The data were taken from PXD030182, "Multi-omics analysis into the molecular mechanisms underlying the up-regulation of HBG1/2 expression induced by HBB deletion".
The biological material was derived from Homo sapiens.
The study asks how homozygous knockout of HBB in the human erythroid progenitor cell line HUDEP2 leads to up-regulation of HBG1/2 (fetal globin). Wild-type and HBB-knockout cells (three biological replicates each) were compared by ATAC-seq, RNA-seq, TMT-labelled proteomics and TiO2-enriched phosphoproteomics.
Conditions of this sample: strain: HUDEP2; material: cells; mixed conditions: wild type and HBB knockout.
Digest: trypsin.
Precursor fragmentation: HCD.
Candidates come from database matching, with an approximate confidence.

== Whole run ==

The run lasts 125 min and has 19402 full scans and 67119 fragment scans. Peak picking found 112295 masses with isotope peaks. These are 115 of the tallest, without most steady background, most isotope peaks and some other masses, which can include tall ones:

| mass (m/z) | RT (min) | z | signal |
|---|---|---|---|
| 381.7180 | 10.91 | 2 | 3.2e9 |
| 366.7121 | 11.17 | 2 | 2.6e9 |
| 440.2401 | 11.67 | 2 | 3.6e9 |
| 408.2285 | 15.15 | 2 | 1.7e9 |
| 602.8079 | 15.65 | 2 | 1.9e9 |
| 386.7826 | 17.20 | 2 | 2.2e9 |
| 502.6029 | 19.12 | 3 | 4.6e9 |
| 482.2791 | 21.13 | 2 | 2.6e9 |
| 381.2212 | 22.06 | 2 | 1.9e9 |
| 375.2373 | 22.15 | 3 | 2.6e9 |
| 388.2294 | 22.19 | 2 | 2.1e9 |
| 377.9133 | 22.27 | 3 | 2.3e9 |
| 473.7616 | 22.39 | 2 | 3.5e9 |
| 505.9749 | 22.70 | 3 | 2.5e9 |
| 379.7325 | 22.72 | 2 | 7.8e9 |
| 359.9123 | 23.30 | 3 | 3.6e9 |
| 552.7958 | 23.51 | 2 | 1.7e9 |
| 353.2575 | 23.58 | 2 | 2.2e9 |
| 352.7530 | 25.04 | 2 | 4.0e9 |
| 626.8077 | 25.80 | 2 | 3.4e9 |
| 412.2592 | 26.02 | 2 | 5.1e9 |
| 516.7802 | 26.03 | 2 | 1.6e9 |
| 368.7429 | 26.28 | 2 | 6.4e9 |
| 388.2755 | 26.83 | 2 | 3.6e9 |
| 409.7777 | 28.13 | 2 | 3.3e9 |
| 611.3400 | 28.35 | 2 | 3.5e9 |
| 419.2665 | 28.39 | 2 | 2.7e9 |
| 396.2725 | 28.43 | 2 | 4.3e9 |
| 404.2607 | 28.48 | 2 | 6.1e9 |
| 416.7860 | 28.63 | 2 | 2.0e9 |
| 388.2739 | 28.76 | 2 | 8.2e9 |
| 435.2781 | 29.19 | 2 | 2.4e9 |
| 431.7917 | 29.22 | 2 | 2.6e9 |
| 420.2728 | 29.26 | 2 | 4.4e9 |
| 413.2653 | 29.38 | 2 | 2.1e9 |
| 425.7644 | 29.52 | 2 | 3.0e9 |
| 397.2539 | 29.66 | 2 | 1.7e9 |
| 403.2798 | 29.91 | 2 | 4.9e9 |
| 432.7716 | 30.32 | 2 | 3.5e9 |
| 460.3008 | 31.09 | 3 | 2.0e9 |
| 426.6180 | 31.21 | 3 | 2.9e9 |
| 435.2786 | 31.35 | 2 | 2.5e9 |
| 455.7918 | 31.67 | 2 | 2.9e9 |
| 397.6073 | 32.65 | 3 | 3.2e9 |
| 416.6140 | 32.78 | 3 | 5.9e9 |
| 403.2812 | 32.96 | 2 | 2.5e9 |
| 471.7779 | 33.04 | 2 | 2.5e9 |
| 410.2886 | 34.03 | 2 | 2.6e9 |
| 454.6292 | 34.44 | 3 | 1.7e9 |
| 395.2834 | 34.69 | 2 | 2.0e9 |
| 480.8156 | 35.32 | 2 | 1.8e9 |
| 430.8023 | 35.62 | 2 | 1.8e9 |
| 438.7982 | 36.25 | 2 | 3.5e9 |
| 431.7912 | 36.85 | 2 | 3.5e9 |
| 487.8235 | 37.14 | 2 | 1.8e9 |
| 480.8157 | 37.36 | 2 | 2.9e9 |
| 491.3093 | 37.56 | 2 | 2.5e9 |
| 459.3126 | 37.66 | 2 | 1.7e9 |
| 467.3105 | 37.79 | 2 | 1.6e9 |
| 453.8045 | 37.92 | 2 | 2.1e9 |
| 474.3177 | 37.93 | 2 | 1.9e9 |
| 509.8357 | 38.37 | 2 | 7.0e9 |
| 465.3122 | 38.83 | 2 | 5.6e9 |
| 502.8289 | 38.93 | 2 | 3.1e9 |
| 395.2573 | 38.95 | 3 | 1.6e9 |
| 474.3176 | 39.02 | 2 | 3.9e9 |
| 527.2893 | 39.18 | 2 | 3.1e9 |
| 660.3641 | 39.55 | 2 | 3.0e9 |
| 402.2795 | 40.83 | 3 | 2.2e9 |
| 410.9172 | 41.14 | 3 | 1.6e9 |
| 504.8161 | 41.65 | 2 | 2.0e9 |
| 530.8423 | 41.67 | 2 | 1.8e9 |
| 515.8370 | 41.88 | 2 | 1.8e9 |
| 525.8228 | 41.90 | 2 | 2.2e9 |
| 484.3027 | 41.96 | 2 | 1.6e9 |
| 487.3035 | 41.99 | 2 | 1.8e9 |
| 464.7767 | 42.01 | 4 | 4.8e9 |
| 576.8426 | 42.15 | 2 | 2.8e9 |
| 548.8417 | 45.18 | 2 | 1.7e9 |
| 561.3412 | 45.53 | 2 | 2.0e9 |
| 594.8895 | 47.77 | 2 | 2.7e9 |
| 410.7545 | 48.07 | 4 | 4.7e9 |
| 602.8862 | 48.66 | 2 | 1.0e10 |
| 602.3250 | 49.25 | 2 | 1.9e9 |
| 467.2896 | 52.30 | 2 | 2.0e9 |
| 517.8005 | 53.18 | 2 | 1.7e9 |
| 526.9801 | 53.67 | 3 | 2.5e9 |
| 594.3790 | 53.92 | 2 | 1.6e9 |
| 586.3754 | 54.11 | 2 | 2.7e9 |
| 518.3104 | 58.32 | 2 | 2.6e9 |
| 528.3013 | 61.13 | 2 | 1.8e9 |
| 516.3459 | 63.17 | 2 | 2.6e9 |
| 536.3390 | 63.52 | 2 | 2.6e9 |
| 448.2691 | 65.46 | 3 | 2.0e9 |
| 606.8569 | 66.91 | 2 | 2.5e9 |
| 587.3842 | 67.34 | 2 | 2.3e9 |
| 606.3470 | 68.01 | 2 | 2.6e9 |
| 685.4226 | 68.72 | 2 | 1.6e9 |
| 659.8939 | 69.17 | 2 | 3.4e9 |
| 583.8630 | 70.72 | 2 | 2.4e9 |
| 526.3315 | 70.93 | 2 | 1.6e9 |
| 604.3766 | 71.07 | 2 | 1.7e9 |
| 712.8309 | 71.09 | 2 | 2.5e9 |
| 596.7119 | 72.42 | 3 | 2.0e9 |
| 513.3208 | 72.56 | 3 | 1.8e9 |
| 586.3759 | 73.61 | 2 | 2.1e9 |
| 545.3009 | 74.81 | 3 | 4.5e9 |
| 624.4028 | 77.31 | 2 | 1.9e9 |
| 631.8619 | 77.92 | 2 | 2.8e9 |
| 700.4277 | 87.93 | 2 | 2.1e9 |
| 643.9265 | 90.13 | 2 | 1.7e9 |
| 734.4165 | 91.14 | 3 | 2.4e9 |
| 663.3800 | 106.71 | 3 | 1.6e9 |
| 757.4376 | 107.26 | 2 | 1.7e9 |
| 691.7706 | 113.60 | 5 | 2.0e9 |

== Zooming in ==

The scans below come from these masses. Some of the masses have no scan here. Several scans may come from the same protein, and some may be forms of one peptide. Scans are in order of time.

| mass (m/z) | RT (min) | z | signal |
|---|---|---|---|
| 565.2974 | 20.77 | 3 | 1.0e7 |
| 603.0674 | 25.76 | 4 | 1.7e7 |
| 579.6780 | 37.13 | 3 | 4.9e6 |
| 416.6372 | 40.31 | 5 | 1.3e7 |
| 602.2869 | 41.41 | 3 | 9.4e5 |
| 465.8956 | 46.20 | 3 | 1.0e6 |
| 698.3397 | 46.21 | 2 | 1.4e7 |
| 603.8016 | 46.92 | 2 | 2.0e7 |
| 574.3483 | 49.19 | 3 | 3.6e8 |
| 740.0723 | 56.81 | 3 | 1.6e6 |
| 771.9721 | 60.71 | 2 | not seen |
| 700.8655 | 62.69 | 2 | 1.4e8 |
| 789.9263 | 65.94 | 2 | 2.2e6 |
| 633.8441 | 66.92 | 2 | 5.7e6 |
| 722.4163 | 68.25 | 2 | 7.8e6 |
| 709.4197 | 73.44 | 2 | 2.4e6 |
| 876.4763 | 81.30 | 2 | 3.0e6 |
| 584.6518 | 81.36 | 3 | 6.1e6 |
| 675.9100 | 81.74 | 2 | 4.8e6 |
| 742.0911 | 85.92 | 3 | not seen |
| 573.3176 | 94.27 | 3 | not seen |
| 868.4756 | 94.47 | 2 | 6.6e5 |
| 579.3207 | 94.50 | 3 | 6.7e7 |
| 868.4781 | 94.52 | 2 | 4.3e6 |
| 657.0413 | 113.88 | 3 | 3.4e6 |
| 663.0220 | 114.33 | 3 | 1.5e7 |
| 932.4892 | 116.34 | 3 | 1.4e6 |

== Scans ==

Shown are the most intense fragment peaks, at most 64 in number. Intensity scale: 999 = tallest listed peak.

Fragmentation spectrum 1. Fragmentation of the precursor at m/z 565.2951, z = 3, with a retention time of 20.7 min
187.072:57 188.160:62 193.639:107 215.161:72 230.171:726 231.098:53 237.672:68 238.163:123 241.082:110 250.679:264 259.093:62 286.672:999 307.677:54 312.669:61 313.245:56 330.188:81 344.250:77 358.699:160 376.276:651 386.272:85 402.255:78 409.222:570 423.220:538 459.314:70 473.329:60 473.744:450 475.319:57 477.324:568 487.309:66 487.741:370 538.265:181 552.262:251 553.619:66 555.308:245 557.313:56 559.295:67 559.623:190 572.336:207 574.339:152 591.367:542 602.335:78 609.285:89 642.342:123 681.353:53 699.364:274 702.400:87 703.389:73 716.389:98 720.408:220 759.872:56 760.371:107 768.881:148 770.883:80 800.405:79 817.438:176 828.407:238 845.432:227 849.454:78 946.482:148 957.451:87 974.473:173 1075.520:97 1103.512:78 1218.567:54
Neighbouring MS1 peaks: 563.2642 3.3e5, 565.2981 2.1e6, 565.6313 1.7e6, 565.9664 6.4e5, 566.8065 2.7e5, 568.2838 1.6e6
Sequence: [TMT6plex]-RADSGEEENTK[TMT6plex] (confident, 99%)
Explained peaks: 376.276 is y1; 477.324 is y2; 591.367 is y3; 720.408 is y4; 849.454 is y5; 386.272 is b1; 193.639 is b1^2; 572.336 is b3; 286.672 is b3^2; 330.188 is b4^2; 716.389 is b5; 358.699 is b5^2; 845.432 is b6; 423.220 is b6^2; 974.473 is b7; 487.741 is b7^2; 1103.512 is b8; 552.262 is b8^2; 609.285 is b9^2; 459.314 is y2-18; 574.339 is y3-17; 702.400 is y4-18; 703.389 is y4-17; 555.308 is b3-17; 642.342 is b4-17; 699.364 is b5-17; 828.407 is b6-17; 957.451 is b7-17; 817.438 is a6; 946.482 is a7; 1075.520 is a8; 559.295 is p-18^3; 559.623 is p-17^3; 187.072 is internal-AD; 231.098 is internal-EE-28; 241.082 is internal-EE-18; 259.093 is internal-EE; 230.171 is intact tag

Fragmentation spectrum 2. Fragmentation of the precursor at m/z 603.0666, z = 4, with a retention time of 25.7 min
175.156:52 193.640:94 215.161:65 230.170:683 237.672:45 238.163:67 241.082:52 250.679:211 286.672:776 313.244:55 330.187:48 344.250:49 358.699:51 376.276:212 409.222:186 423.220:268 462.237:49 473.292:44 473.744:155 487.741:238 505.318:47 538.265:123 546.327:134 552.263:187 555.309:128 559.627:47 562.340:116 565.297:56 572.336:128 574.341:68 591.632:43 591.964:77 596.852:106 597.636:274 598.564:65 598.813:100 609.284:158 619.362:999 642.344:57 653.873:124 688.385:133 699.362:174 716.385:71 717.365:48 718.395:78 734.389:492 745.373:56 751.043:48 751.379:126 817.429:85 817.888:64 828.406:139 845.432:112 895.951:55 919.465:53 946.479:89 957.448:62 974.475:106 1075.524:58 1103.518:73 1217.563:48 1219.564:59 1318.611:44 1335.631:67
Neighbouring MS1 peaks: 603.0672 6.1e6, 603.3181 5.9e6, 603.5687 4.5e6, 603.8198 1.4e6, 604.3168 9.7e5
Against scan 1, the neutral mass is about 715.37 Da heavier. Shared peaks include scan 1's b6, b6^2, b7, b7^2, b8, b8^2, b9^2 and y1.
Sequence: [TMT6plex]-RADSGEEENTK[TMT6plex]N[Deamidated]GGEK[TMT6plex] (confident, 99%)
Explained peaks: 376.276 is y1; 505.318 is y2; 562.340 is y3; 619.362 is y4; 734.389 is y5; 546.327 is y6^2; 596.852 is y7^2; 653.873 is y8^2; 718.395 is y9^2; 565.297 is y11^3; 919.465 is y13^2; 193.640 is b1^2; 572.336 is b3; 286.672 is b3^2; 330.187 is b4^2; 716.385 is b5; 358.699 is b5^2; 845.432 is b6; 423.220 is b6^2; 974.475 is b7; 487.741 is b7^2; 1103.518 is b8; 552.263 is b8^2; 1217.563 is b9; 609.284 is b9^2; 1318.611 is b10; 895.951 is b12^2; 597.636 is b12^3; 717.365 is y5-17; 555.309 is b3-17; 642.344 is b4-17; 699.362 is b5-17; 828.406 is b6-17; 957.448 is b7-17; 946.479 is a7; 1075.524 is a8; 598.564 is p-18^4; 598.813 is p-17^4; 473.292 is internal-K[TMT6plex]N[Deamidated]; 574.341 is internal-TK[TMT6plex]N[Deamidated]; 688.385 is internal-NTK[TMT6plex]N[Deamidated]; 230.170 is intact tag

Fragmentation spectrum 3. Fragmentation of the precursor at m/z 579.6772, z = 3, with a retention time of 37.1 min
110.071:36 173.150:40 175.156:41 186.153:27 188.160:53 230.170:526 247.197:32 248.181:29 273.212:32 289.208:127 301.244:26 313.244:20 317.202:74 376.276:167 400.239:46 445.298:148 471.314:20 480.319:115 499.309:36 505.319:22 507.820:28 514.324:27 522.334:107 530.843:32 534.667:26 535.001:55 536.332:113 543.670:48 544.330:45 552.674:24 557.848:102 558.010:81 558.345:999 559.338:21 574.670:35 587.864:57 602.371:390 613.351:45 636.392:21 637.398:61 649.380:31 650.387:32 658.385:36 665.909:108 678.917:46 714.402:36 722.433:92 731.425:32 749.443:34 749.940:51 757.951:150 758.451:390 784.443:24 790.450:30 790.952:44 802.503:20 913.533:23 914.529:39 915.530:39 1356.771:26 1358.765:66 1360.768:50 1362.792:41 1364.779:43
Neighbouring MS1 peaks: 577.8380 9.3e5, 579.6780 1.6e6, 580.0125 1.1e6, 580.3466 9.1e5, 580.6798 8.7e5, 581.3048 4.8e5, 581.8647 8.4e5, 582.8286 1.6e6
Sequence: [TMT6plex]-SM[Oxidation]VNTK[TMT6plex]PEK[TMT6plex] (confident, 99%)
Explained peaks: 376.276 is y1; 505.319 is y2; 602.371 is y3; 480.319 is y4^2; 530.843 is y5^2; 587.864 is y6^2; 637.398 is y7^2; 317.202 is b1; 471.314 is y4-18^2; 522.334 is y5-17^2; 400.239 is b2-64; 499.309 is b3-64; 613.351 is b4-64; 714.402 is b5-64; 289.208 is a1; 558.345 is p-64^3; 230.170 is intact tag

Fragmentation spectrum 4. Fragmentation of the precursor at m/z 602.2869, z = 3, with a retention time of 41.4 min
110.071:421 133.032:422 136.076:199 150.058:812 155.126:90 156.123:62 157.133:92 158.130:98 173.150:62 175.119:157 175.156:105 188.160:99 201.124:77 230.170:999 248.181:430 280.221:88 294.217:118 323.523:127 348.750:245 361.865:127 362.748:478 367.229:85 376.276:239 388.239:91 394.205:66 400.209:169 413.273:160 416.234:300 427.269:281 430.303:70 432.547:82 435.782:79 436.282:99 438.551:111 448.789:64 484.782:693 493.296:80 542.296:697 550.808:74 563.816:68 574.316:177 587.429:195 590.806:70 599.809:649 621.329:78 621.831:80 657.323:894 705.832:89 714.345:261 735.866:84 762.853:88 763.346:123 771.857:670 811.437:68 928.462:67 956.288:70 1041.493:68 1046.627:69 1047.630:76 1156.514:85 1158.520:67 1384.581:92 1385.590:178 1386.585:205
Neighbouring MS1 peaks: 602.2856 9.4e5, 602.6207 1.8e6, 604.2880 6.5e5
Sequence: [TMT6plex]-K[TMT6plex]HEDDDDNDIM (confident, 99%)
Explained peaks: 150.058 is y1; 587.429 is b1; 294.217 is b1^2; 362.748 is b2^2; 427.269 is b3^2; 484.782 is b4^2; 542.296 is b5^2; 599.809 is b6^2; 657.323 is b7^2; 714.345 is b8^2; 771.857 is b9^2; 590.806 is b6-18^2; 705.832 is b8-17^2; 762.853 is b9-18^2; 763.346 is b9-17^2; 110.071 is imm H; 230.170 is intact tag

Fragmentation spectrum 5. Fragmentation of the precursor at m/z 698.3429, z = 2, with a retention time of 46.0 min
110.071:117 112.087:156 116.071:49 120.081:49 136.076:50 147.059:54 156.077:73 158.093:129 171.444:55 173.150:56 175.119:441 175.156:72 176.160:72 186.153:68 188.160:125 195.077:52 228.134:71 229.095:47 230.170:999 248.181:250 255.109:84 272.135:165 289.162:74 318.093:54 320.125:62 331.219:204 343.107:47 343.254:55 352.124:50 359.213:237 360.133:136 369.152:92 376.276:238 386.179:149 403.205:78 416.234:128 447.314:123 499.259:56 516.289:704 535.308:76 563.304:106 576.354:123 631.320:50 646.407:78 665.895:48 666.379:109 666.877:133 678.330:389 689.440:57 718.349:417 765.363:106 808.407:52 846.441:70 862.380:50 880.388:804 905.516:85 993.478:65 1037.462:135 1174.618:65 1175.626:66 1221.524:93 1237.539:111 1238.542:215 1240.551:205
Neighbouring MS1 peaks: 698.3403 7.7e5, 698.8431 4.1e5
Sequence: [TMT6plex]-EGFDSDINNR (confident, 99%)
Explained peaks: 175.119 is y1; 289.162 is y2; 403.205 is y3; 516.289 is y4; 631.320 is y5; 718.349 is y6; 1037.462 is y9; 359.213 is b1; 416.234 is b2; 563.304 is b3; 678.330 is b4; 765.363 is b5; 880.388 is b6; 993.478 is b7; 158.093 is y1-17; 272.135 is y2-17; 386.179 is y3-17; 499.259 is y4-17; 862.380 is b6-18; 331.219 is a1; 535.308 is a3; 228.134 is internal-IN; 229.095 is internal-NN; 318.093 is internal-DSD; 320.125 is internal-GFD; 112.087 is imm R-17; 120.081 is imm F; 230.170 is intact tag

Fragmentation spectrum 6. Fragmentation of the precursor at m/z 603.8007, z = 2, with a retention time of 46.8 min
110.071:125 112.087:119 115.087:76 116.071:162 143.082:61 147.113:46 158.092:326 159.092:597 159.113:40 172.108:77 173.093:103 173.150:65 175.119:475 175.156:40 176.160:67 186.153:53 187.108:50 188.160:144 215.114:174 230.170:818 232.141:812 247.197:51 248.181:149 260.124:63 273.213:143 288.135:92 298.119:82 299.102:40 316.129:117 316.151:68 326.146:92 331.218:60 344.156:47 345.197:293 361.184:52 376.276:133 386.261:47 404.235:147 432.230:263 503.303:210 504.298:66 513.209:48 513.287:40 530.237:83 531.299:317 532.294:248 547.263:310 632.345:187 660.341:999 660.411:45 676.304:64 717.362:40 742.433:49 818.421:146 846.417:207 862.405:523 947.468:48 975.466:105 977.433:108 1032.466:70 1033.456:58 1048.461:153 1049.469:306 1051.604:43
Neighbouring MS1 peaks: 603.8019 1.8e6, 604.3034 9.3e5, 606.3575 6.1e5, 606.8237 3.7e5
Sequence: [TMT6plex]-DSVEWEGR (confident, 99%)
Explained peaks: 175.119 is y1; 232.141 is y2; 361.184 is y3; 547.263 is y4; 676.304 is y5; 862.405 is y7; 345.197 is b1; 432.230 is b2; 531.299 is b3; 660.341 is b4; 846.417 is b5; 975.466 is b6; 158.092 is y1-17; 215.114 is y2-17; 344.156 is y3-17; 530.237 is y4-17; 513.287 is b3-18; 404.235 is a2; 503.303 is a3; 632.345 is a4; 818.421 is a5; 947.468 is a6; 159.113 is internal-SV-28; 187.108 is internal-SV; 288.135 is internal-EW-28; 298.119 is internal-EW-18; 316.129 is internal-EW; 316.151 is internal-SVE; 112.087 is imm R-17; 159.092 is imm W; 230.170 is intact tag

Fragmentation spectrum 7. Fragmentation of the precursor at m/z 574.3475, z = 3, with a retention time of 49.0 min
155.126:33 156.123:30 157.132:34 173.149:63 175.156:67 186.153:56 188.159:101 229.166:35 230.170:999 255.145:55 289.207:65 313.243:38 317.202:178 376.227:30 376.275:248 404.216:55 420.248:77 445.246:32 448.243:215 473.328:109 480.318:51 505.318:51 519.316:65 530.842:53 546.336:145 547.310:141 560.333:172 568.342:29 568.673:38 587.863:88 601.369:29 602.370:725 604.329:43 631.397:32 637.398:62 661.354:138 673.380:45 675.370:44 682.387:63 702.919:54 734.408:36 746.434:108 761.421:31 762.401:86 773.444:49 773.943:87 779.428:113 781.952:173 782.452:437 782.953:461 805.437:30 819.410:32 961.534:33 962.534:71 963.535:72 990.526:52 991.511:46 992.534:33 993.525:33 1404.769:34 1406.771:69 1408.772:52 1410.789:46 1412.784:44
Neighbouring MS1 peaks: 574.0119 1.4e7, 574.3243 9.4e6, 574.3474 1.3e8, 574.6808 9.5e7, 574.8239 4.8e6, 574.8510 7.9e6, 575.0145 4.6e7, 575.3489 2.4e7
Against scan 3, this peptide measures about 15.99 Da lighter. The peaks in common include scan 3's b1, y1, y2, y3, y4^2, y5^2, y6^2 and y7^2.
Sequence: [TMT6plex]-SMVNTK[TMT6plex]PEK[TMT6plex] (confident, 99%)
Explained peaks: 376.275 is y1; 505.318 is y2; 602.370 is y3; 480.318 is y4^2; 530.842 is y5^2; 587.863 is y6^2; 637.398 is y7^2; 702.919 is y8^2; 317.202 is b1; 448.243 is b2; 547.310 is b3; 661.354 is b4; 762.401 is b5; 560.333 is b6^2; 673.380 is b8^2; 289.207 is a1; 420.248 is a2; 519.316 is a3; 734.408 is a5; 568.342 is p-18^3; 568.673 is p-17^3; 230.170 is intact tag

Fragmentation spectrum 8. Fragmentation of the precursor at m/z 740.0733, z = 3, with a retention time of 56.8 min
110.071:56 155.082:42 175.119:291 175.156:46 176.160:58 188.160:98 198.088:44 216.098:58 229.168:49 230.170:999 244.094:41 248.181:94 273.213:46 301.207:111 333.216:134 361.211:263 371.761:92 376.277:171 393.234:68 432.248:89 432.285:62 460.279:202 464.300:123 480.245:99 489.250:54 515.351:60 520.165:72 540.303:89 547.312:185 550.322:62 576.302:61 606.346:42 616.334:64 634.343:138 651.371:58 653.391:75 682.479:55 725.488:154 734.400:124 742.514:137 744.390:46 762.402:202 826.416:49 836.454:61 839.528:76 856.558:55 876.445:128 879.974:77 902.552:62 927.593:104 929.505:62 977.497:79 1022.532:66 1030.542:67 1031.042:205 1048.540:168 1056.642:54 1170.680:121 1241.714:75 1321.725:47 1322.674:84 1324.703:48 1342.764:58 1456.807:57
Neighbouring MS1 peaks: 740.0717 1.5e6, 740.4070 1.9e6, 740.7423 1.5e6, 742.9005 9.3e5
Sequence: [TMT6plex]-MVSSQNTANEANPLK[TMT6plex]R (confident, 99%)
Explained peaks: 175.119 is y1; 742.514 is y4; 371.761 is y4^2; 856.558 is y5; 927.593 is y6; 464.300 is y6^2; 1056.642 is y7; 1170.680 is y8; 1241.714 is y9; 1342.764 is y10; 1456.807 is y11; 836.454 is y13^2; 879.974 is y14^2; 929.505 is y15^2; 361.211 is b1; 460.279 is b2; 547.312 is b3; 634.343 is b4; 762.402 is b5; 876.445 is b6; 977.497 is b7; 515.351 is y2-17; 725.488 is y4-17; 839.528 is y5-17; 616.334 is b4-18; 744.390 is b5-18; 333.216 is a1; 432.285 is a2; 606.346 is a4; 734.400 is p-17^3; 198.088 is internal-SQ-18; 216.098 is internal-SQ; 244.094 is internal-NE; 230.170 is intact tag

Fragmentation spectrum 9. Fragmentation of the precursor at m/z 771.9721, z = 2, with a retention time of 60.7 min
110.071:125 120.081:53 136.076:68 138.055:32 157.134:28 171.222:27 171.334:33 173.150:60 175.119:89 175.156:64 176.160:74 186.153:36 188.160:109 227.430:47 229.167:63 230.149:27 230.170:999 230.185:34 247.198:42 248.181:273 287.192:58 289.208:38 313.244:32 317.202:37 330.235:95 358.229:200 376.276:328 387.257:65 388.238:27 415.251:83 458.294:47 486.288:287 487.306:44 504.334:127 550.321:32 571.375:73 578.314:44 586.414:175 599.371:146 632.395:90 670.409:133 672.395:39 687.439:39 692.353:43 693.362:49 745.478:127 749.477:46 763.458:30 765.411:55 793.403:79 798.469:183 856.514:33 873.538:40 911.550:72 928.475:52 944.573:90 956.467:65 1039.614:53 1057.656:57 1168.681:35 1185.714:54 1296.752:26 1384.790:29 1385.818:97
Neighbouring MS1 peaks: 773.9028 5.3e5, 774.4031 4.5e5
Sequence: [TMT6plex]-QQLAQLQQK[TMT6plex] (confident, 99%)
Explained peaks: 376.276 is y1; 504.334 is y2; 632.395 is y3; 745.478 is y4; 873.538 is y5; 944.573 is y6; 1057.656 is y7; 1185.714 is y8; 358.229 is b1; 486.288 is b2; 599.371 is b3; 670.409 is b4; 798.469 is b5; 911.550 is b6; 1039.614 is b7; 487.306 is y2-17; 856.514 is y5-17; 1168.681 is y8-17; 330.235 is a1; 458.294 is a2; 571.375 is a3; 763.458 is p-17^2; 230.170 is intact tag

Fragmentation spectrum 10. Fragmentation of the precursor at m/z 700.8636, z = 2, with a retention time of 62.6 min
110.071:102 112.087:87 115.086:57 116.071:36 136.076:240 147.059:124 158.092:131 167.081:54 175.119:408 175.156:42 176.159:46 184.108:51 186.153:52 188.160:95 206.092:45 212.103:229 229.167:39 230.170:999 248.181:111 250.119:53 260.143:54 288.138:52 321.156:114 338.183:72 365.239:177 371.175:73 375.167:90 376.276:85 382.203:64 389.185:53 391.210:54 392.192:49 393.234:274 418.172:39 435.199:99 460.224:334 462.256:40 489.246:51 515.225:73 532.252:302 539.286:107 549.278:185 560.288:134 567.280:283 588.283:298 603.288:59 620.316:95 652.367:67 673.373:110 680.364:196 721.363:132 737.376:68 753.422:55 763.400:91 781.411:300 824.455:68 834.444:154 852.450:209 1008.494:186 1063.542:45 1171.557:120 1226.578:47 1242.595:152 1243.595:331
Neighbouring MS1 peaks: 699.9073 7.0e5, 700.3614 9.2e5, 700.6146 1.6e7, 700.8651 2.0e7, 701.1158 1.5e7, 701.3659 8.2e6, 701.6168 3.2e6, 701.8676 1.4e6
Sequence: [+229.1629]-YC[+71.0371]LTAPNYR (fairly confident, 90%)
Explained peaks: 175.119 is y1; 338.183 is y2; 549.278 is y4; 620.316 is y5; 721.363 is y6; 834.444 is y7; 1008.494 is y8; 393.234 is b1; 567.280 is b2; 680.364 is b3; 781.411 is b4; 852.450 is b5; 1063.542 is b7; 158.092 is y1-17; 321.156 is y2-17; 435.199 is y3-17; 532.252 is y4-17; 603.288 is y5-17; 763.400 is b4-18; 365.239 is a1; 539.286 is a2; 652.367 is a3; 824.455 is a5; 184.108 is internal-PN-28; 212.103 is internal-PN; 260.143 is internal-C[+71.0371]L-28; 288.138 is internal-C[+71.0371]L; 371.175 is internal-C[+71.0371]LT-18; 375.167 is internal-PNY; 389.185 is internal-C[+71.0371]LT; 460.224 is internal-C[+71.0371]LTA; 112.087 is imm R-17; 136.076 is imm Y; 230.170 is intact tag

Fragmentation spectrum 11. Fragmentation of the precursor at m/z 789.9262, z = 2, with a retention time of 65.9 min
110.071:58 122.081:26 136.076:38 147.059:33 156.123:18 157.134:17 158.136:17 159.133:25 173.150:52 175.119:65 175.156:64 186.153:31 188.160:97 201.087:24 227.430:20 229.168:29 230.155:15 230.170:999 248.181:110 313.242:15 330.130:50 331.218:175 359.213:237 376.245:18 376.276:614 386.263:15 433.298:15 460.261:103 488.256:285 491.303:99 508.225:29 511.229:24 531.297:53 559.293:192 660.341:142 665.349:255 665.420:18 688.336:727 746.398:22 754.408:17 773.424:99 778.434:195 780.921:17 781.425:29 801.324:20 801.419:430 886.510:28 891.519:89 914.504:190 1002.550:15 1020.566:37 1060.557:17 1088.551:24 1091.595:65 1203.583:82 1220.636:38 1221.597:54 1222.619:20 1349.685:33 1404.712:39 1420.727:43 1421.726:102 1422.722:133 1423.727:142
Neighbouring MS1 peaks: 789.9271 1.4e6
Sequence: [+229.1629]-EEAEIIC[+71.0371]DK[+229.1629] (fairly confident, 90%)
Explained peaks: 376.276 is y1; 491.303 is y2; 665.349 is y3; 778.434 is y4; 891.519 is y5; 1020.566 is y6; 1091.595 is y7; 1220.636 is y8; 359.213 is b1; 488.256 is b2; 559.293 is b3; 688.336 is b4; 801.419 is b5; 914.504 is b6; 1088.551 is b7; 1203.583 is b8; 1002.550 is y6-18; 331.218 is a1; 460.261 is a2; 531.297 is a3; 660.341 is a4; 773.424 is a5; 886.510 is a6; 1060.557 is a7; 780.921 is p-18^2; 201.087 is internal-EA; 330.130 is internal-EAE; 230.170 is intact tag; 781.425 is p-18^2 iso1

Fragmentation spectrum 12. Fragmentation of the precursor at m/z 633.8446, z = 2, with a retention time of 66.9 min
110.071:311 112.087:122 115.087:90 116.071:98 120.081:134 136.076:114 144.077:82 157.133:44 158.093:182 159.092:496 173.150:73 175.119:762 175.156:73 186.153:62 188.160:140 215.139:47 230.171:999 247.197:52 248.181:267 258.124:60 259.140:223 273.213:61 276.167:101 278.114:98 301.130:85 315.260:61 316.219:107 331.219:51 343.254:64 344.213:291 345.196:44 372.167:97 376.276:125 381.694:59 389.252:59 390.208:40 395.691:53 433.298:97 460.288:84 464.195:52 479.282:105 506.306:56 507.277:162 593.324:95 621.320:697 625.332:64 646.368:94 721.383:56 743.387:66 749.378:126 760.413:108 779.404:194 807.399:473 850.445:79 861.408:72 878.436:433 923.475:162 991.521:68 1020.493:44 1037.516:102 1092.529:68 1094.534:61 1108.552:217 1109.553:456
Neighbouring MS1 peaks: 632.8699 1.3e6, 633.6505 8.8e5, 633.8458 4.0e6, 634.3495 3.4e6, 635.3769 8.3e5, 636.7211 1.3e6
Sequence: [TMT6plex]-NYNWAITR (confident, 99%)
Explained peaks: 175.119 is y1; 276.167 is y2; 389.252 is y3; 460.288 is y4; 646.368 is y5; 760.413 is y6; 923.475 is y7; 344.213 is b1; 507.277 is b2; 621.320 is b3; 807.399 is b4; 878.436 is b5; 991.521 is b6; 158.093 is y1-17; 259.140 is y2-17; 743.387 is y6-17; 861.408 is b5-17; 316.219 is a1; 479.282 is a2; 593.324 is a3; 779.404 is a4; 850.445 is a5; 625.332 is p-17^2; 215.139 is internal-IT; 258.124 is internal-WA; 278.114 is internal-YN; 301.130 is internal-NW; 372.167 is internal-NWA; 464.195 is internal-YNW; 112.087 is imm R-17; 136.076 is imm Y; 159.092 is imm W; 230.171 is intact tag

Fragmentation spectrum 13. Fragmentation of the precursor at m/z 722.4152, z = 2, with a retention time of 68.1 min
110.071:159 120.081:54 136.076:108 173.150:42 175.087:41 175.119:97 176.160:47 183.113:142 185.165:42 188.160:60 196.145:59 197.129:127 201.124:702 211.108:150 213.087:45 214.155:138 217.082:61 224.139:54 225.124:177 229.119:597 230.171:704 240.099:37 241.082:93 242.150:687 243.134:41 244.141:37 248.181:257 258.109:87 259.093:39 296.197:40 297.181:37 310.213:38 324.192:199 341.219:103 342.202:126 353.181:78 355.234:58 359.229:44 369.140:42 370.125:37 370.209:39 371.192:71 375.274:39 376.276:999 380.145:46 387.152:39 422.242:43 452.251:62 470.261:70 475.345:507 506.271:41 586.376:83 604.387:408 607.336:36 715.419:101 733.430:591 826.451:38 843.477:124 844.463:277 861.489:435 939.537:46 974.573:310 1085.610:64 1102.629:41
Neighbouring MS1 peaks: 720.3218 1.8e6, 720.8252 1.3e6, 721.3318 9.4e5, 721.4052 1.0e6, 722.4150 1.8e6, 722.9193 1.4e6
Sequence: EVLQLQEEVK[TMT6plex] (confident, 99%)
Explained peaks: 376.276 is y1; 475.345 is y2; 604.387 is y3; 733.430 is y4; 861.489 is y5; 974.573 is y6; 1102.629 is y7; 229.119 is b2; 342.202 is b3; 470.261 is b4; 586.376 is y3-18; 715.419 is y4-18; 843.477 is y5-18; 844.463 is y5-17; 422.242 is y5-18^2; 1085.610 is y7-17; 211.108 is b2-18; 324.192 is b3-18; 452.251 is b4-18; 201.124 is a2; 214.155 is internal-LQ-28; 240.099 is internal-QE-18; 241.082 is internal-EE-18; 242.150 is internal-LQ; 258.109 is internal-QE; 259.093 is internal-EE; 341.219 is internal-VLQ; 353.181 is internal-LQE-18; 355.234 is internal-LQL; 369.140 is internal-QEE-18; 370.209 is internal-QLQ; 371.192 is internal-LQE; 387.152 is internal-QEE; 230.171 is intact tag

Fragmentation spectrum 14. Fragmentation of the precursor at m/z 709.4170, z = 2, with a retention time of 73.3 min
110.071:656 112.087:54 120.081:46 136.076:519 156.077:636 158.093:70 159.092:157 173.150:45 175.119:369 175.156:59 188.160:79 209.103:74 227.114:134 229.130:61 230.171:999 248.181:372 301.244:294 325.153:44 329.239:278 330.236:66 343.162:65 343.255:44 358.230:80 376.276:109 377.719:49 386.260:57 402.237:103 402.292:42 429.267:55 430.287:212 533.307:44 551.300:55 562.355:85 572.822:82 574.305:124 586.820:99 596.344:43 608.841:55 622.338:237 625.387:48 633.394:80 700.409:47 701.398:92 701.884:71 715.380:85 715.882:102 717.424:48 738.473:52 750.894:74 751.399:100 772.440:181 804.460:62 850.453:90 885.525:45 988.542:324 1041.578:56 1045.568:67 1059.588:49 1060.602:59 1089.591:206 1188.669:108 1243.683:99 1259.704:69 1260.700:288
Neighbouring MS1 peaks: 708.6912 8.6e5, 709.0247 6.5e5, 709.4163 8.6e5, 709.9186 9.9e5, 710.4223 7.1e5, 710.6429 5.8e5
Sequence: [TMT6plex]-VTPSSAISSIAR (confident, 99%)
Explained peaks: 175.119 is y1; 533.307 is y5; 717.424 is y7; 804.460 is y8; 988.542 is y10; 1089.591 is y11; 329.239 is b1; 430.287 is b2; 701.398 is b5; 772.440 is b6; 885.525 is b7; 1059.588 is b9; 158.093 is y1-17; 229.130 is y2-17; 1041.578 is b9-18; 301.244 is a1; 402.292 is a2; 700.409 is p-18^2; 343.162 is internal-PSSA; 112.087 is imm R-17; 230.171 is intact tag

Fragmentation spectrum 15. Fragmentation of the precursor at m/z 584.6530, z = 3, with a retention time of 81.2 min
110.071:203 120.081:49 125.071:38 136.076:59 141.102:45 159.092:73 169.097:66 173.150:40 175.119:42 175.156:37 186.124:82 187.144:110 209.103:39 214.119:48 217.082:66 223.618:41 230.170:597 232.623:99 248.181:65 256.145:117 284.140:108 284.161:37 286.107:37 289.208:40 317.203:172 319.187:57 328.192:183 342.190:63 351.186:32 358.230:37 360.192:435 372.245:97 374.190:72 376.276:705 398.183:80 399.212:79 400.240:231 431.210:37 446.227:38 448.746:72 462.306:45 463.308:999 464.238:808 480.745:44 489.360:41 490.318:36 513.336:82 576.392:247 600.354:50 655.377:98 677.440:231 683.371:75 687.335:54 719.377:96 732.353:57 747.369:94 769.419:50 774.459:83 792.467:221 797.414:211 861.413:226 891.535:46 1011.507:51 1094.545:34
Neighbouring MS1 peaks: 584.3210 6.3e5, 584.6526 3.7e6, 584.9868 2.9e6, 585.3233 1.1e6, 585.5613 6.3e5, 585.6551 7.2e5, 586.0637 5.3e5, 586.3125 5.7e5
Sequence: [TMT6plex]-SM[Oxidation]PWNVDTLSK[TMT6plex] (confident, 99%)
Explained peaks: 376.276 is y1; 463.308 is y2; 576.392 is y3; 677.440 is y4; 792.467 is y5; 891.535 is y6; 317.203 is b1; 464.238 is b2; 747.369 is b4; 861.413 is b5; 774.459 is y5-18; 400.240 is b2-64; 446.227 is b2-18; 683.371 is b4-64; 797.414 is b5-64; 1011.507 is b7-64; 289.208 is a1; 719.377 is a4; 186.124 is internal-NV-28; 214.119 is internal-NV; 217.082 is internal-DT; 256.145 is internal-PW-28; 284.140 is internal-PW; 398.183 is internal-PWN; 159.092 is imm W; 230.170 is intact tag

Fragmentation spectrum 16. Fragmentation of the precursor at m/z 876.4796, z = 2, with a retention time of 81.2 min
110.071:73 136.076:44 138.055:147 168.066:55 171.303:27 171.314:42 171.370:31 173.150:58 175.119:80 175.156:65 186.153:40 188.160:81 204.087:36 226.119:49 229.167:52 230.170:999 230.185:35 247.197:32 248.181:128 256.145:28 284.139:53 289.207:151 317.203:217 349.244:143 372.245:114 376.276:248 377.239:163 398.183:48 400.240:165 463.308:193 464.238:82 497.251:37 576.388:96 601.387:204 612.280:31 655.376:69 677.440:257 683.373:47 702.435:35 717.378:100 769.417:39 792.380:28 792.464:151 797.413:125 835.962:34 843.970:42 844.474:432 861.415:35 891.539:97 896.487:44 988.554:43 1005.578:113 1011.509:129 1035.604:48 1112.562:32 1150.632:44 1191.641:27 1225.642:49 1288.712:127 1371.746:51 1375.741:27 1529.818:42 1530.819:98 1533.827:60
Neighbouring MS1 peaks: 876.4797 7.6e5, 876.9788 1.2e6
Same neutral mass as scan 15, at another charge and at about the same time. Recurring here: scan 15's b2, b5, y1, y2, y3, y4, y5 and y6.
Sequence: [TMT6plex]-SM[Oxidation]PWNVDTLSK[TMT6plex] (fairly confident, 90%)
Explained peaks: 376.276 is y1; 463.308 is y2; 576.388 is y3; 677.440 is y4; 792.464 is y5; 891.539 is y6; 1005.578 is y7; 1288.712 is y9; 317.203 is b1; 464.238 is b2; 861.415 is b5; 988.554 is y7-17; 1371.746 is y10-64; 400.240 is b2-64; 683.373 is b4-64; 797.413 is b5-64; 896.487 is b6-64; 1011.509 is b7-64; 1112.562 is b8-64; 1225.642 is b9-64; 289.207 is a1; 844.474 is p-64^2; 398.183 is internal-PWN; 497.251 is internal-PWNV; 612.280 is internal-PWNVD; 230.170 is intact tag

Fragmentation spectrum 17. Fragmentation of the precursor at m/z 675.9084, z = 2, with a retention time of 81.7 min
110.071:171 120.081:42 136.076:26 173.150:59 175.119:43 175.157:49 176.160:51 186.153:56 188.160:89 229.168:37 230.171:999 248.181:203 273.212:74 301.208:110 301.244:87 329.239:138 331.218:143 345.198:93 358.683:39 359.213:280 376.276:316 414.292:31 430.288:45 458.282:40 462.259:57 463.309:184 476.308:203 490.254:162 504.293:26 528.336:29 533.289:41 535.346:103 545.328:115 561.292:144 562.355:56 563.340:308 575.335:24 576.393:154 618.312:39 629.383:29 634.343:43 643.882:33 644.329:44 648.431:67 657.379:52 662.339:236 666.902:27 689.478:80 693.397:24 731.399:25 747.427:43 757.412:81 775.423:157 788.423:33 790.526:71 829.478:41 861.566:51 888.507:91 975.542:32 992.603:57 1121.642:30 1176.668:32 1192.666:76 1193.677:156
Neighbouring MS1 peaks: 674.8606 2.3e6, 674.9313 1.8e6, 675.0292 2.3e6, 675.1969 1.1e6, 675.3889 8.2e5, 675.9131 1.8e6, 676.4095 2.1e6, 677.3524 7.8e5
Sequence: [TMT6plex]-EMATILSK[TMT6plex] (confident, 99%)
Explained peaks: 376.276 is y1; 463.309 is y2; 576.393 is y3; 689.478 is y4; 790.526 is y5; 861.566 is y6; 992.603 is y7; 359.213 is b1; 490.254 is b2; 561.292 is b3; 662.339 is b4; 775.423 is b5; 888.507 is b6; 975.542 is b7; 644.329 is b4-18; 757.412 is b5-18; 331.218 is a1; 462.259 is a2; 634.343 is a4; 747.427 is a5; 666.902 is p-18^2; 230.171 is intact tag
Looks chimeric with: [TMT6plex]-ALNEMWK[TMT6plex] (2+, m/z 675.39): 414.292 is b2; 528.336 is b3; 562.355 is y2; 657.379 is b4; 693.397 is y3; 788.423 is b5

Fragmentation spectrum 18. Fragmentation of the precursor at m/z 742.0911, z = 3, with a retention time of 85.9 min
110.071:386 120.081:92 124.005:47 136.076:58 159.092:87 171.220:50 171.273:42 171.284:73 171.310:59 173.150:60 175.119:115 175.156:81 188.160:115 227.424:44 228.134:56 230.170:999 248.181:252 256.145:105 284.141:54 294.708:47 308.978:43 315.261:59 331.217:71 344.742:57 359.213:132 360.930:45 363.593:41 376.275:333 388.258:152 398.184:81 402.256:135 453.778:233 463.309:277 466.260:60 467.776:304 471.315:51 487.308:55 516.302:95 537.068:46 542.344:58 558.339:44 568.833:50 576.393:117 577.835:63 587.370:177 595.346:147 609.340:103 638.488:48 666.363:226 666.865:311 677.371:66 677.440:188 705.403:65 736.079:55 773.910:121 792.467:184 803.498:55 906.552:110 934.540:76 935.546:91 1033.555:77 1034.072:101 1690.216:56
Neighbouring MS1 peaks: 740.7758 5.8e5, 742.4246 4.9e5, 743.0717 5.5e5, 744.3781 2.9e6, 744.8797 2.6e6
Sequence: [TMT6plex]-EK[TMT6plex]SMPWNVDTLSK[TMT6plex] at M+2 (confident, 99%)
Explained peaks: 376.275 is y1; 463.309 is y2; 576.393 is y3; 677.440 is y4; 792.467 is y5; 359.213 is b1; 803.498 is b3; 402.256 is b3^2; 934.540 is b4; 467.776 is b4^2; 516.302 is b5^2; 609.340 is b6^2; 666.363 is b7^2; 331.217 is a1; 906.552 is a4; 398.184 is internal-PWN; 159.092 is imm W; 230.170 is intact tag; 666.865 is b7^2 iso1; 935.546 is b4 iso1

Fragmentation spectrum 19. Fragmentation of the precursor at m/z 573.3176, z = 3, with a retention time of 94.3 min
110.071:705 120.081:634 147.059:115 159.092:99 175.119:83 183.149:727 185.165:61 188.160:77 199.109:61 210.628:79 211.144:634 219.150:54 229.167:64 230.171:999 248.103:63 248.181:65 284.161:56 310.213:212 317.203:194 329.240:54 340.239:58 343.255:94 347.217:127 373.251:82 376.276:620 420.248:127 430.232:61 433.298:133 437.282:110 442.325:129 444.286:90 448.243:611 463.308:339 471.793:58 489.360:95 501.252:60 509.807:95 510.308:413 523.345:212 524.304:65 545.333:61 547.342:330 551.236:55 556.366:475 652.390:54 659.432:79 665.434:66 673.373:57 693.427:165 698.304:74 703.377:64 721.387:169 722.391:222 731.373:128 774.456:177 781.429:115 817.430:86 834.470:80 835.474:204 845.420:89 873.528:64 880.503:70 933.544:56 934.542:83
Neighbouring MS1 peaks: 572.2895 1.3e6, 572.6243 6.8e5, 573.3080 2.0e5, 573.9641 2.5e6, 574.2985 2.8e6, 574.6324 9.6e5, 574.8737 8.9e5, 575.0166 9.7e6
Against scan 15, this peptide measures about 34.01 Da lighter. The peaks in common include scan 15's b1, y1 and y2.
Sequence: [TMT6plex]-SMPWNVDT[Dehydrated]LSK[TMT6plex] (leaning, 80%); alternatively [TMT6plex]-SMPWNVD[Dehydrated]TLSK[TMT6plex] (doubtful, 10%)
Explained peaks for the first candidate: 376.276 is y1; 463.308 is y2; 659.432 is y4; 774.456 is y5; 873.528 is y6; 317.203 is b1; 448.243 is b2; 731.373 is b4; 845.420 is b5; 430.232 is b2-18; 420.248 is a2; 703.377 is a4; 817.430 is a5; 284.161 is internal-T[Dehydrated]LS; 159.092 is imm W; 230.171 is intact tag

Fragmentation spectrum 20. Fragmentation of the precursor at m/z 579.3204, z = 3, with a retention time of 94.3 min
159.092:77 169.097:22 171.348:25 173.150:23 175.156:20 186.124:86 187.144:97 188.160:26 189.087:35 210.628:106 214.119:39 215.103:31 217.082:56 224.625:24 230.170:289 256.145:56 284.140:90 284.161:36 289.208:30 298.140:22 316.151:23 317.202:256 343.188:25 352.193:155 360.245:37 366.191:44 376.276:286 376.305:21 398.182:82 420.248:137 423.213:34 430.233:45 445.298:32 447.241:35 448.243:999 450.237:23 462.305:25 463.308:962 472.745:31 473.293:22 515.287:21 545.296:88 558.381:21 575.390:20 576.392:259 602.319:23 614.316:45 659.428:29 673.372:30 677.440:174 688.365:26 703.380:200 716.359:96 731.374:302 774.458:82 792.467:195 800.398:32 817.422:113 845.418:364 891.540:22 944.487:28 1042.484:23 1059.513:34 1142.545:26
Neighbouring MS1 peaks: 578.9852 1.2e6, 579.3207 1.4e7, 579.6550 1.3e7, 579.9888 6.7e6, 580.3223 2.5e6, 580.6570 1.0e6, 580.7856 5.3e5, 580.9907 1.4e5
Against scan 15, the neutral mass is about 16.00 Da lighter. Shared peaks include that scan's b1, y1, y2, y3, y4, y5 and y6. Shifted by that mass: scan 15's b2 to 448.243, b4 to 731.374, b5 to 845.418.
Sequence: [TMT6plex]-SMPWNVDTLSK[TMT6plex] (confident, 99%)
Explained peaks: 376.276 is y1; 463.308 is y2; 576.392 is y3; 677.440 is y4; 792.467 is y5; 891.540 is y6; 317.202 is b1; 448.243 is b2; 545.296 is b3; 731.374 is b4; 845.418 is b5; 944.487 is b6; 1059.513 is b7; 445.298 is y2-18; 558.381 is y3-18; 659.428 is y4-18; 774.458 is y5-18; 430.233 is b2-18; 1042.484 is b7-17; 1142.545 is b8-18; 289.208 is a1; 420.248 is a2; 703.380 is a4; 817.422 is a5; 186.124 is internal-NV-28; 189.087 is internal-DT-28; 214.119 is internal-NV; 215.103 is internal-VD; 217.082 is internal-DT; 256.145 is internal-PW-28; 284.140 is internal-PW; 298.140 is internal-VDT-18; 316.151 is internal-VDT; 398.182 is internal-PWN; 159.092 is imm W; 230.170 is intact tag

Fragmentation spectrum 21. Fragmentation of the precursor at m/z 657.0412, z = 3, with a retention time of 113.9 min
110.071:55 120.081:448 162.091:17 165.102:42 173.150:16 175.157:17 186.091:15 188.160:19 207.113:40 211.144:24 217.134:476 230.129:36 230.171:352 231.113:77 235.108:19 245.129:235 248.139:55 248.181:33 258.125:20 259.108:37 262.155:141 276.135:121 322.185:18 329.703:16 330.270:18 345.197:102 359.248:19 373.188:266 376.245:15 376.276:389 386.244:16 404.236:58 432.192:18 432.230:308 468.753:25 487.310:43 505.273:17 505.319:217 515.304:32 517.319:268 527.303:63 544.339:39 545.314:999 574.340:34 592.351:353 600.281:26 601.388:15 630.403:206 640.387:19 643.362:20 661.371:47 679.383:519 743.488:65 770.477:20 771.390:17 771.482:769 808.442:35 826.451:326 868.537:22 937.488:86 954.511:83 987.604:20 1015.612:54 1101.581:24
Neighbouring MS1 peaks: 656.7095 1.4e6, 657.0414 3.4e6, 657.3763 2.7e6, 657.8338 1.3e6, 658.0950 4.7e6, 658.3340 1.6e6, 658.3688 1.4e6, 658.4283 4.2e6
Sequence: [TMT6plex]-DSLILPFQFSSEK[TMT6plex] (confident, 99%)
Explained peaks: 376.276 is y1; 505.319 is y2; 592.351 is y3; 679.383 is y4; 826.451 is y5; 954.511 is y6; 1101.581 is y7; 345.197 is b1; 432.230 is b2; 545.314 is b3; 771.482 is b5; 868.537 is b6; 1015.612 is b7; 359.248 is y1-17; 487.310 is y2-18; 574.340 is y3-18; 661.371 is y4-18; 808.442 is y5-18; 937.488 is y6-17; 468.753 is y6-18^2; 527.303 is b3-18; 640.387 is b4-18; 404.236 is a2; 517.319 is a3; 743.488 is a5; 987.604 is a7; 207.113 is internal-FS-28; 211.144 is internal-LP; 217.134 is internal-PF-28; 235.108 is internal-FS; 245.129 is internal-PF; 248.139 is internal-FQ-28; 276.135 is internal-FQ; 373.188 is internal-PFQ; 120.081 is imm F; 230.171 is intact tag

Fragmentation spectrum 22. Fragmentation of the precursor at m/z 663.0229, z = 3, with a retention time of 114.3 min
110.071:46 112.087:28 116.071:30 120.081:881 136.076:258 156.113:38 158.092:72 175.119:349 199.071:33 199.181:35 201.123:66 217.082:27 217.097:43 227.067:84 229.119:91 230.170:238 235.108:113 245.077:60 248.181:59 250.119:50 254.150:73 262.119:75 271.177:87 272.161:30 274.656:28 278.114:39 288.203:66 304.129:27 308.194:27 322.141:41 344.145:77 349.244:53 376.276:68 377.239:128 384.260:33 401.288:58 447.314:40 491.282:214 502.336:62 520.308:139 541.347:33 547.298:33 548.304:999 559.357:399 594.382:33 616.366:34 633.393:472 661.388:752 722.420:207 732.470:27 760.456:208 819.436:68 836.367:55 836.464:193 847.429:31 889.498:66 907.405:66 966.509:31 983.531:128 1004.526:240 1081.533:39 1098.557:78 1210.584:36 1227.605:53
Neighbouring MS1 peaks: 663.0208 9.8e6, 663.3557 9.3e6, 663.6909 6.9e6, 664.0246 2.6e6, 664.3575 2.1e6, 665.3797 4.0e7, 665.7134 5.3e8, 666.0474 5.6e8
Sequence: [TMT6plex]-FNGIVEDFNYGTLLR (confident, 99%)
Explained peaks: 175.119 is y1; 288.203 is y2; 401.288 is y3; 502.336 is y4; 559.357 is y5; 722.420 is y6; 836.464 is y7; 983.531 is y8; 1098.557 is y9; 1227.605 is y10; 377.239 is b1; 491.282 is b2; 548.304 is b3; 661.388 is b4; 760.456 is b5; 889.498 is b6; 1004.526 is b7; 158.092 is y1-17; 271.177 is y2-17; 384.260 is y3-17; 541.347 is y5-18; 819.436 is y7-17; 966.509 is y8-17; 1081.533 is y9-17; 1210.584 is y10-17; 349.244 is a1; 520.308 is a3; 633.393 is a4; 201.123 is internal-VE-28; 217.082 is internal-ED-28; 227.067 is internal-ED-18; 229.119 is internal-VE; 245.077 is internal-ED; 250.119 is internal-NY-28; 254.150 is internal-GTL-18; 262.119 is internal-FN; 272.161 is internal-GTL; 278.114 is internal-NY; 304.129 is internal-YGT-18; 322.141 is internal-YGT; 344.145 is internal-VED; 112.087 is imm R-17; 120.081 is imm F; 136.076 is imm Y; 230.170 is intact tag

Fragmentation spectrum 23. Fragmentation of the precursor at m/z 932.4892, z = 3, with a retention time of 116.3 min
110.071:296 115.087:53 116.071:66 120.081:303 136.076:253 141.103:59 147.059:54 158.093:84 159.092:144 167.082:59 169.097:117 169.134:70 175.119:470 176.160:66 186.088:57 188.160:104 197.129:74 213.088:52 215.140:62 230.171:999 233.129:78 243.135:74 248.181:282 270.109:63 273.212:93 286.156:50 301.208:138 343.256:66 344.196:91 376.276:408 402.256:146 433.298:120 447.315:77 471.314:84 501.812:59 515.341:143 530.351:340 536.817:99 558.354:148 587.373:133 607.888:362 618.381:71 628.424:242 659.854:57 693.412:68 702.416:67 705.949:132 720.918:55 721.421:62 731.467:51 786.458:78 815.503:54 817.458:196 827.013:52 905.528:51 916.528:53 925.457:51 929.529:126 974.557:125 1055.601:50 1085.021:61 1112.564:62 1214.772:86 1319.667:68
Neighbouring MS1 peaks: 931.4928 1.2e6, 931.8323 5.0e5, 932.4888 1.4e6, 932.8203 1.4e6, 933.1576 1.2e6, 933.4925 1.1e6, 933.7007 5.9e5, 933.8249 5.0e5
Sequence: [TMT6plex]-ATILWDNAFSEMDRVPFVVAER (fairly confident, 90%)
Explained peaks: 175.119 is y1; 817.458 is y7; 916.528 is y8; 536.817 is y9^2; 659.854 is y11^2; 301.208 is b1; 402.256 is b2; 515.341 is b3; 628.424 is b4; 929.529 is b6; 158.093 is y1-17; 1055.601 is y9-17; 925.457 is y16-17^2; 273.212 is a1; 344.196 is internal-VPF; 120.081 is imm F; 159.092 is imm W; 230.171 is intact tag

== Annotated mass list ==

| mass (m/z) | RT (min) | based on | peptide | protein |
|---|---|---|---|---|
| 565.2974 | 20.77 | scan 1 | [TMT6plex]-RADSGEEENTK[TMT6plex] | PBDC1 |
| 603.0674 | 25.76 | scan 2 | [TMT6plex]-RADSGEEENTK[TMT6plex]N[Deamidated]GGEK[TMT6plex] | PBDC1 |
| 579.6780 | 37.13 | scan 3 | [TMT6plex]-SM[Oxidation]VNTK[TMT6plex]PEK[TMT6plex] | CDC37 |
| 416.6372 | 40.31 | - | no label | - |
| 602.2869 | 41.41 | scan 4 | [TMT6plex]-K[TMT6plex]HEDDDDNDIM | TAF9B |
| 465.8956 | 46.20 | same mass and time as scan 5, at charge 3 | [TMT6plex]-EGFDSDINNR | ELP5 |
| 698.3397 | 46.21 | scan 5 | [TMT6plex]-EGFDSDINNR | ELP5 |
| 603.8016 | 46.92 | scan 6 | [TMT6plex]-DSVEWEGR | ELP5 |
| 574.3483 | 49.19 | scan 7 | [TMT6plex]-SMVNTK[TMT6plex]PEK[TMT6plex] | CDC37 |
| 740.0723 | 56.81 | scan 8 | [TMT6plex]-MVSSQNTANEANPLK[TMT6plex]R | TAF9B |
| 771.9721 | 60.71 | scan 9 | [TMT6plex]-QQLAQLQQK[TMT6plex] | EPC2 |
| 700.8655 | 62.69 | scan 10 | [+229.1629]-YC[+71.0371]LTAPNYR | TAF9B (or a close relative) |
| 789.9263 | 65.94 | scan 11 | [+229.1629]-EEAEIIC[+71.0371]DK[+229.1629] | NANP |
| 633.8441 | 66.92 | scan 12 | [TMT6plex]-NYNWAITR | MRPS26 |
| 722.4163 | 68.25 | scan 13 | EVLQLQEEVK[TMT6plex] | MRPS26 |
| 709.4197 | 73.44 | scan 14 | [TMT6plex]-VTPSSAISSIAR | EPC2 |
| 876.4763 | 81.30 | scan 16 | [TMT6plex]-SM[Oxidation]PWNVDTLSK[TMT6plex] | CDC37 |
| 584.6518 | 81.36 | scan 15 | [TMT6plex]-SM[Oxidation]PWNVDTLSK[TMT6plex] | CDC37 |
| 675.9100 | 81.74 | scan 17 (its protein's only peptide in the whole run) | [TMT6plex]-EMATILSK[TMT6plex] | CCNC (rests on one peptide) |
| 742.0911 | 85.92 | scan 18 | [TMT6plex]-EK[TMT6plex]SMPWNVDTLSK[TMT6plex] at M+2 | CDC37 |
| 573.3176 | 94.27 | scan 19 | [TMT6plex]-SMPWNVDT[Dehydrated]LSK[TMT6plex] (site uncertain) | CDC37 |
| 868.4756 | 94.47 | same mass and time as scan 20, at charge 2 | [TMT6plex]-SMPWNVDTLSK[TMT6plex] | CDC37 |
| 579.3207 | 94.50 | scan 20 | [TMT6plex]-SMPWNVDTLSK[TMT6plex] | CDC37 |
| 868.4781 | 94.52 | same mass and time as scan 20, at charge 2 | [TMT6plex]-SMPWNVDTLSK[TMT6plex] | CDC37 |
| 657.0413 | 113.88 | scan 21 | [TMT6plex]-DSLILPFQFSSEK[TMT6plex] | ELP5 |
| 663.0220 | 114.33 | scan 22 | [TMT6plex]-FNGIVEDFNYGTLLR | PBDC1 |
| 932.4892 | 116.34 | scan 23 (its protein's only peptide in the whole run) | [TMT6plex]-ATILWDNAFSEMDRVPFVVAER | STAT6 (rests on one peptide) |

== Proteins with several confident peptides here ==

- Scans 1, 2 and 22: 3 peptides of Protein PBDC1 (PBDC1, Q9BVG4). These scans cover residues 108-122 and 178-193 of its 233 residues.
- Scans 3, 7, 15, 16, 18, 19 and 20: 3 peptides of Hsp90 co-chaperone Cdc37 (CDC37, Q16543). These scans cover residues 109-121 and 127-135 of its 378 residues.
- Scans 4, 8 and 10: 3 peptides of Transcription initiation factor TFIID subunit 9B (TAF9B, Q9HBM6). These scans cover residues 120-128 and 225-251 of its 251 residues. 1 of the peptides could also come from a close relative.
- Scans 5, 6 and 21: 3 peptides of Elongator complex protein 5 (ELP5, Q8TE02). These scans cover residues 16-23, 54-63 and 251-263 of its 300 residues.
- Scans 9 and 14: 2 peptides of Enhancer of polycomb homolog 2 (EPC2, Q52LR7). These scans cover residues 596-604 and 773-784 of its 807 residues.
- Scans 12 and 13: 2 peptides of Small ribosomal subunit protein mS26 (MRPS26, Q9BYN8). These scans cover residues 156-165 and 186-193 of its 205 residues.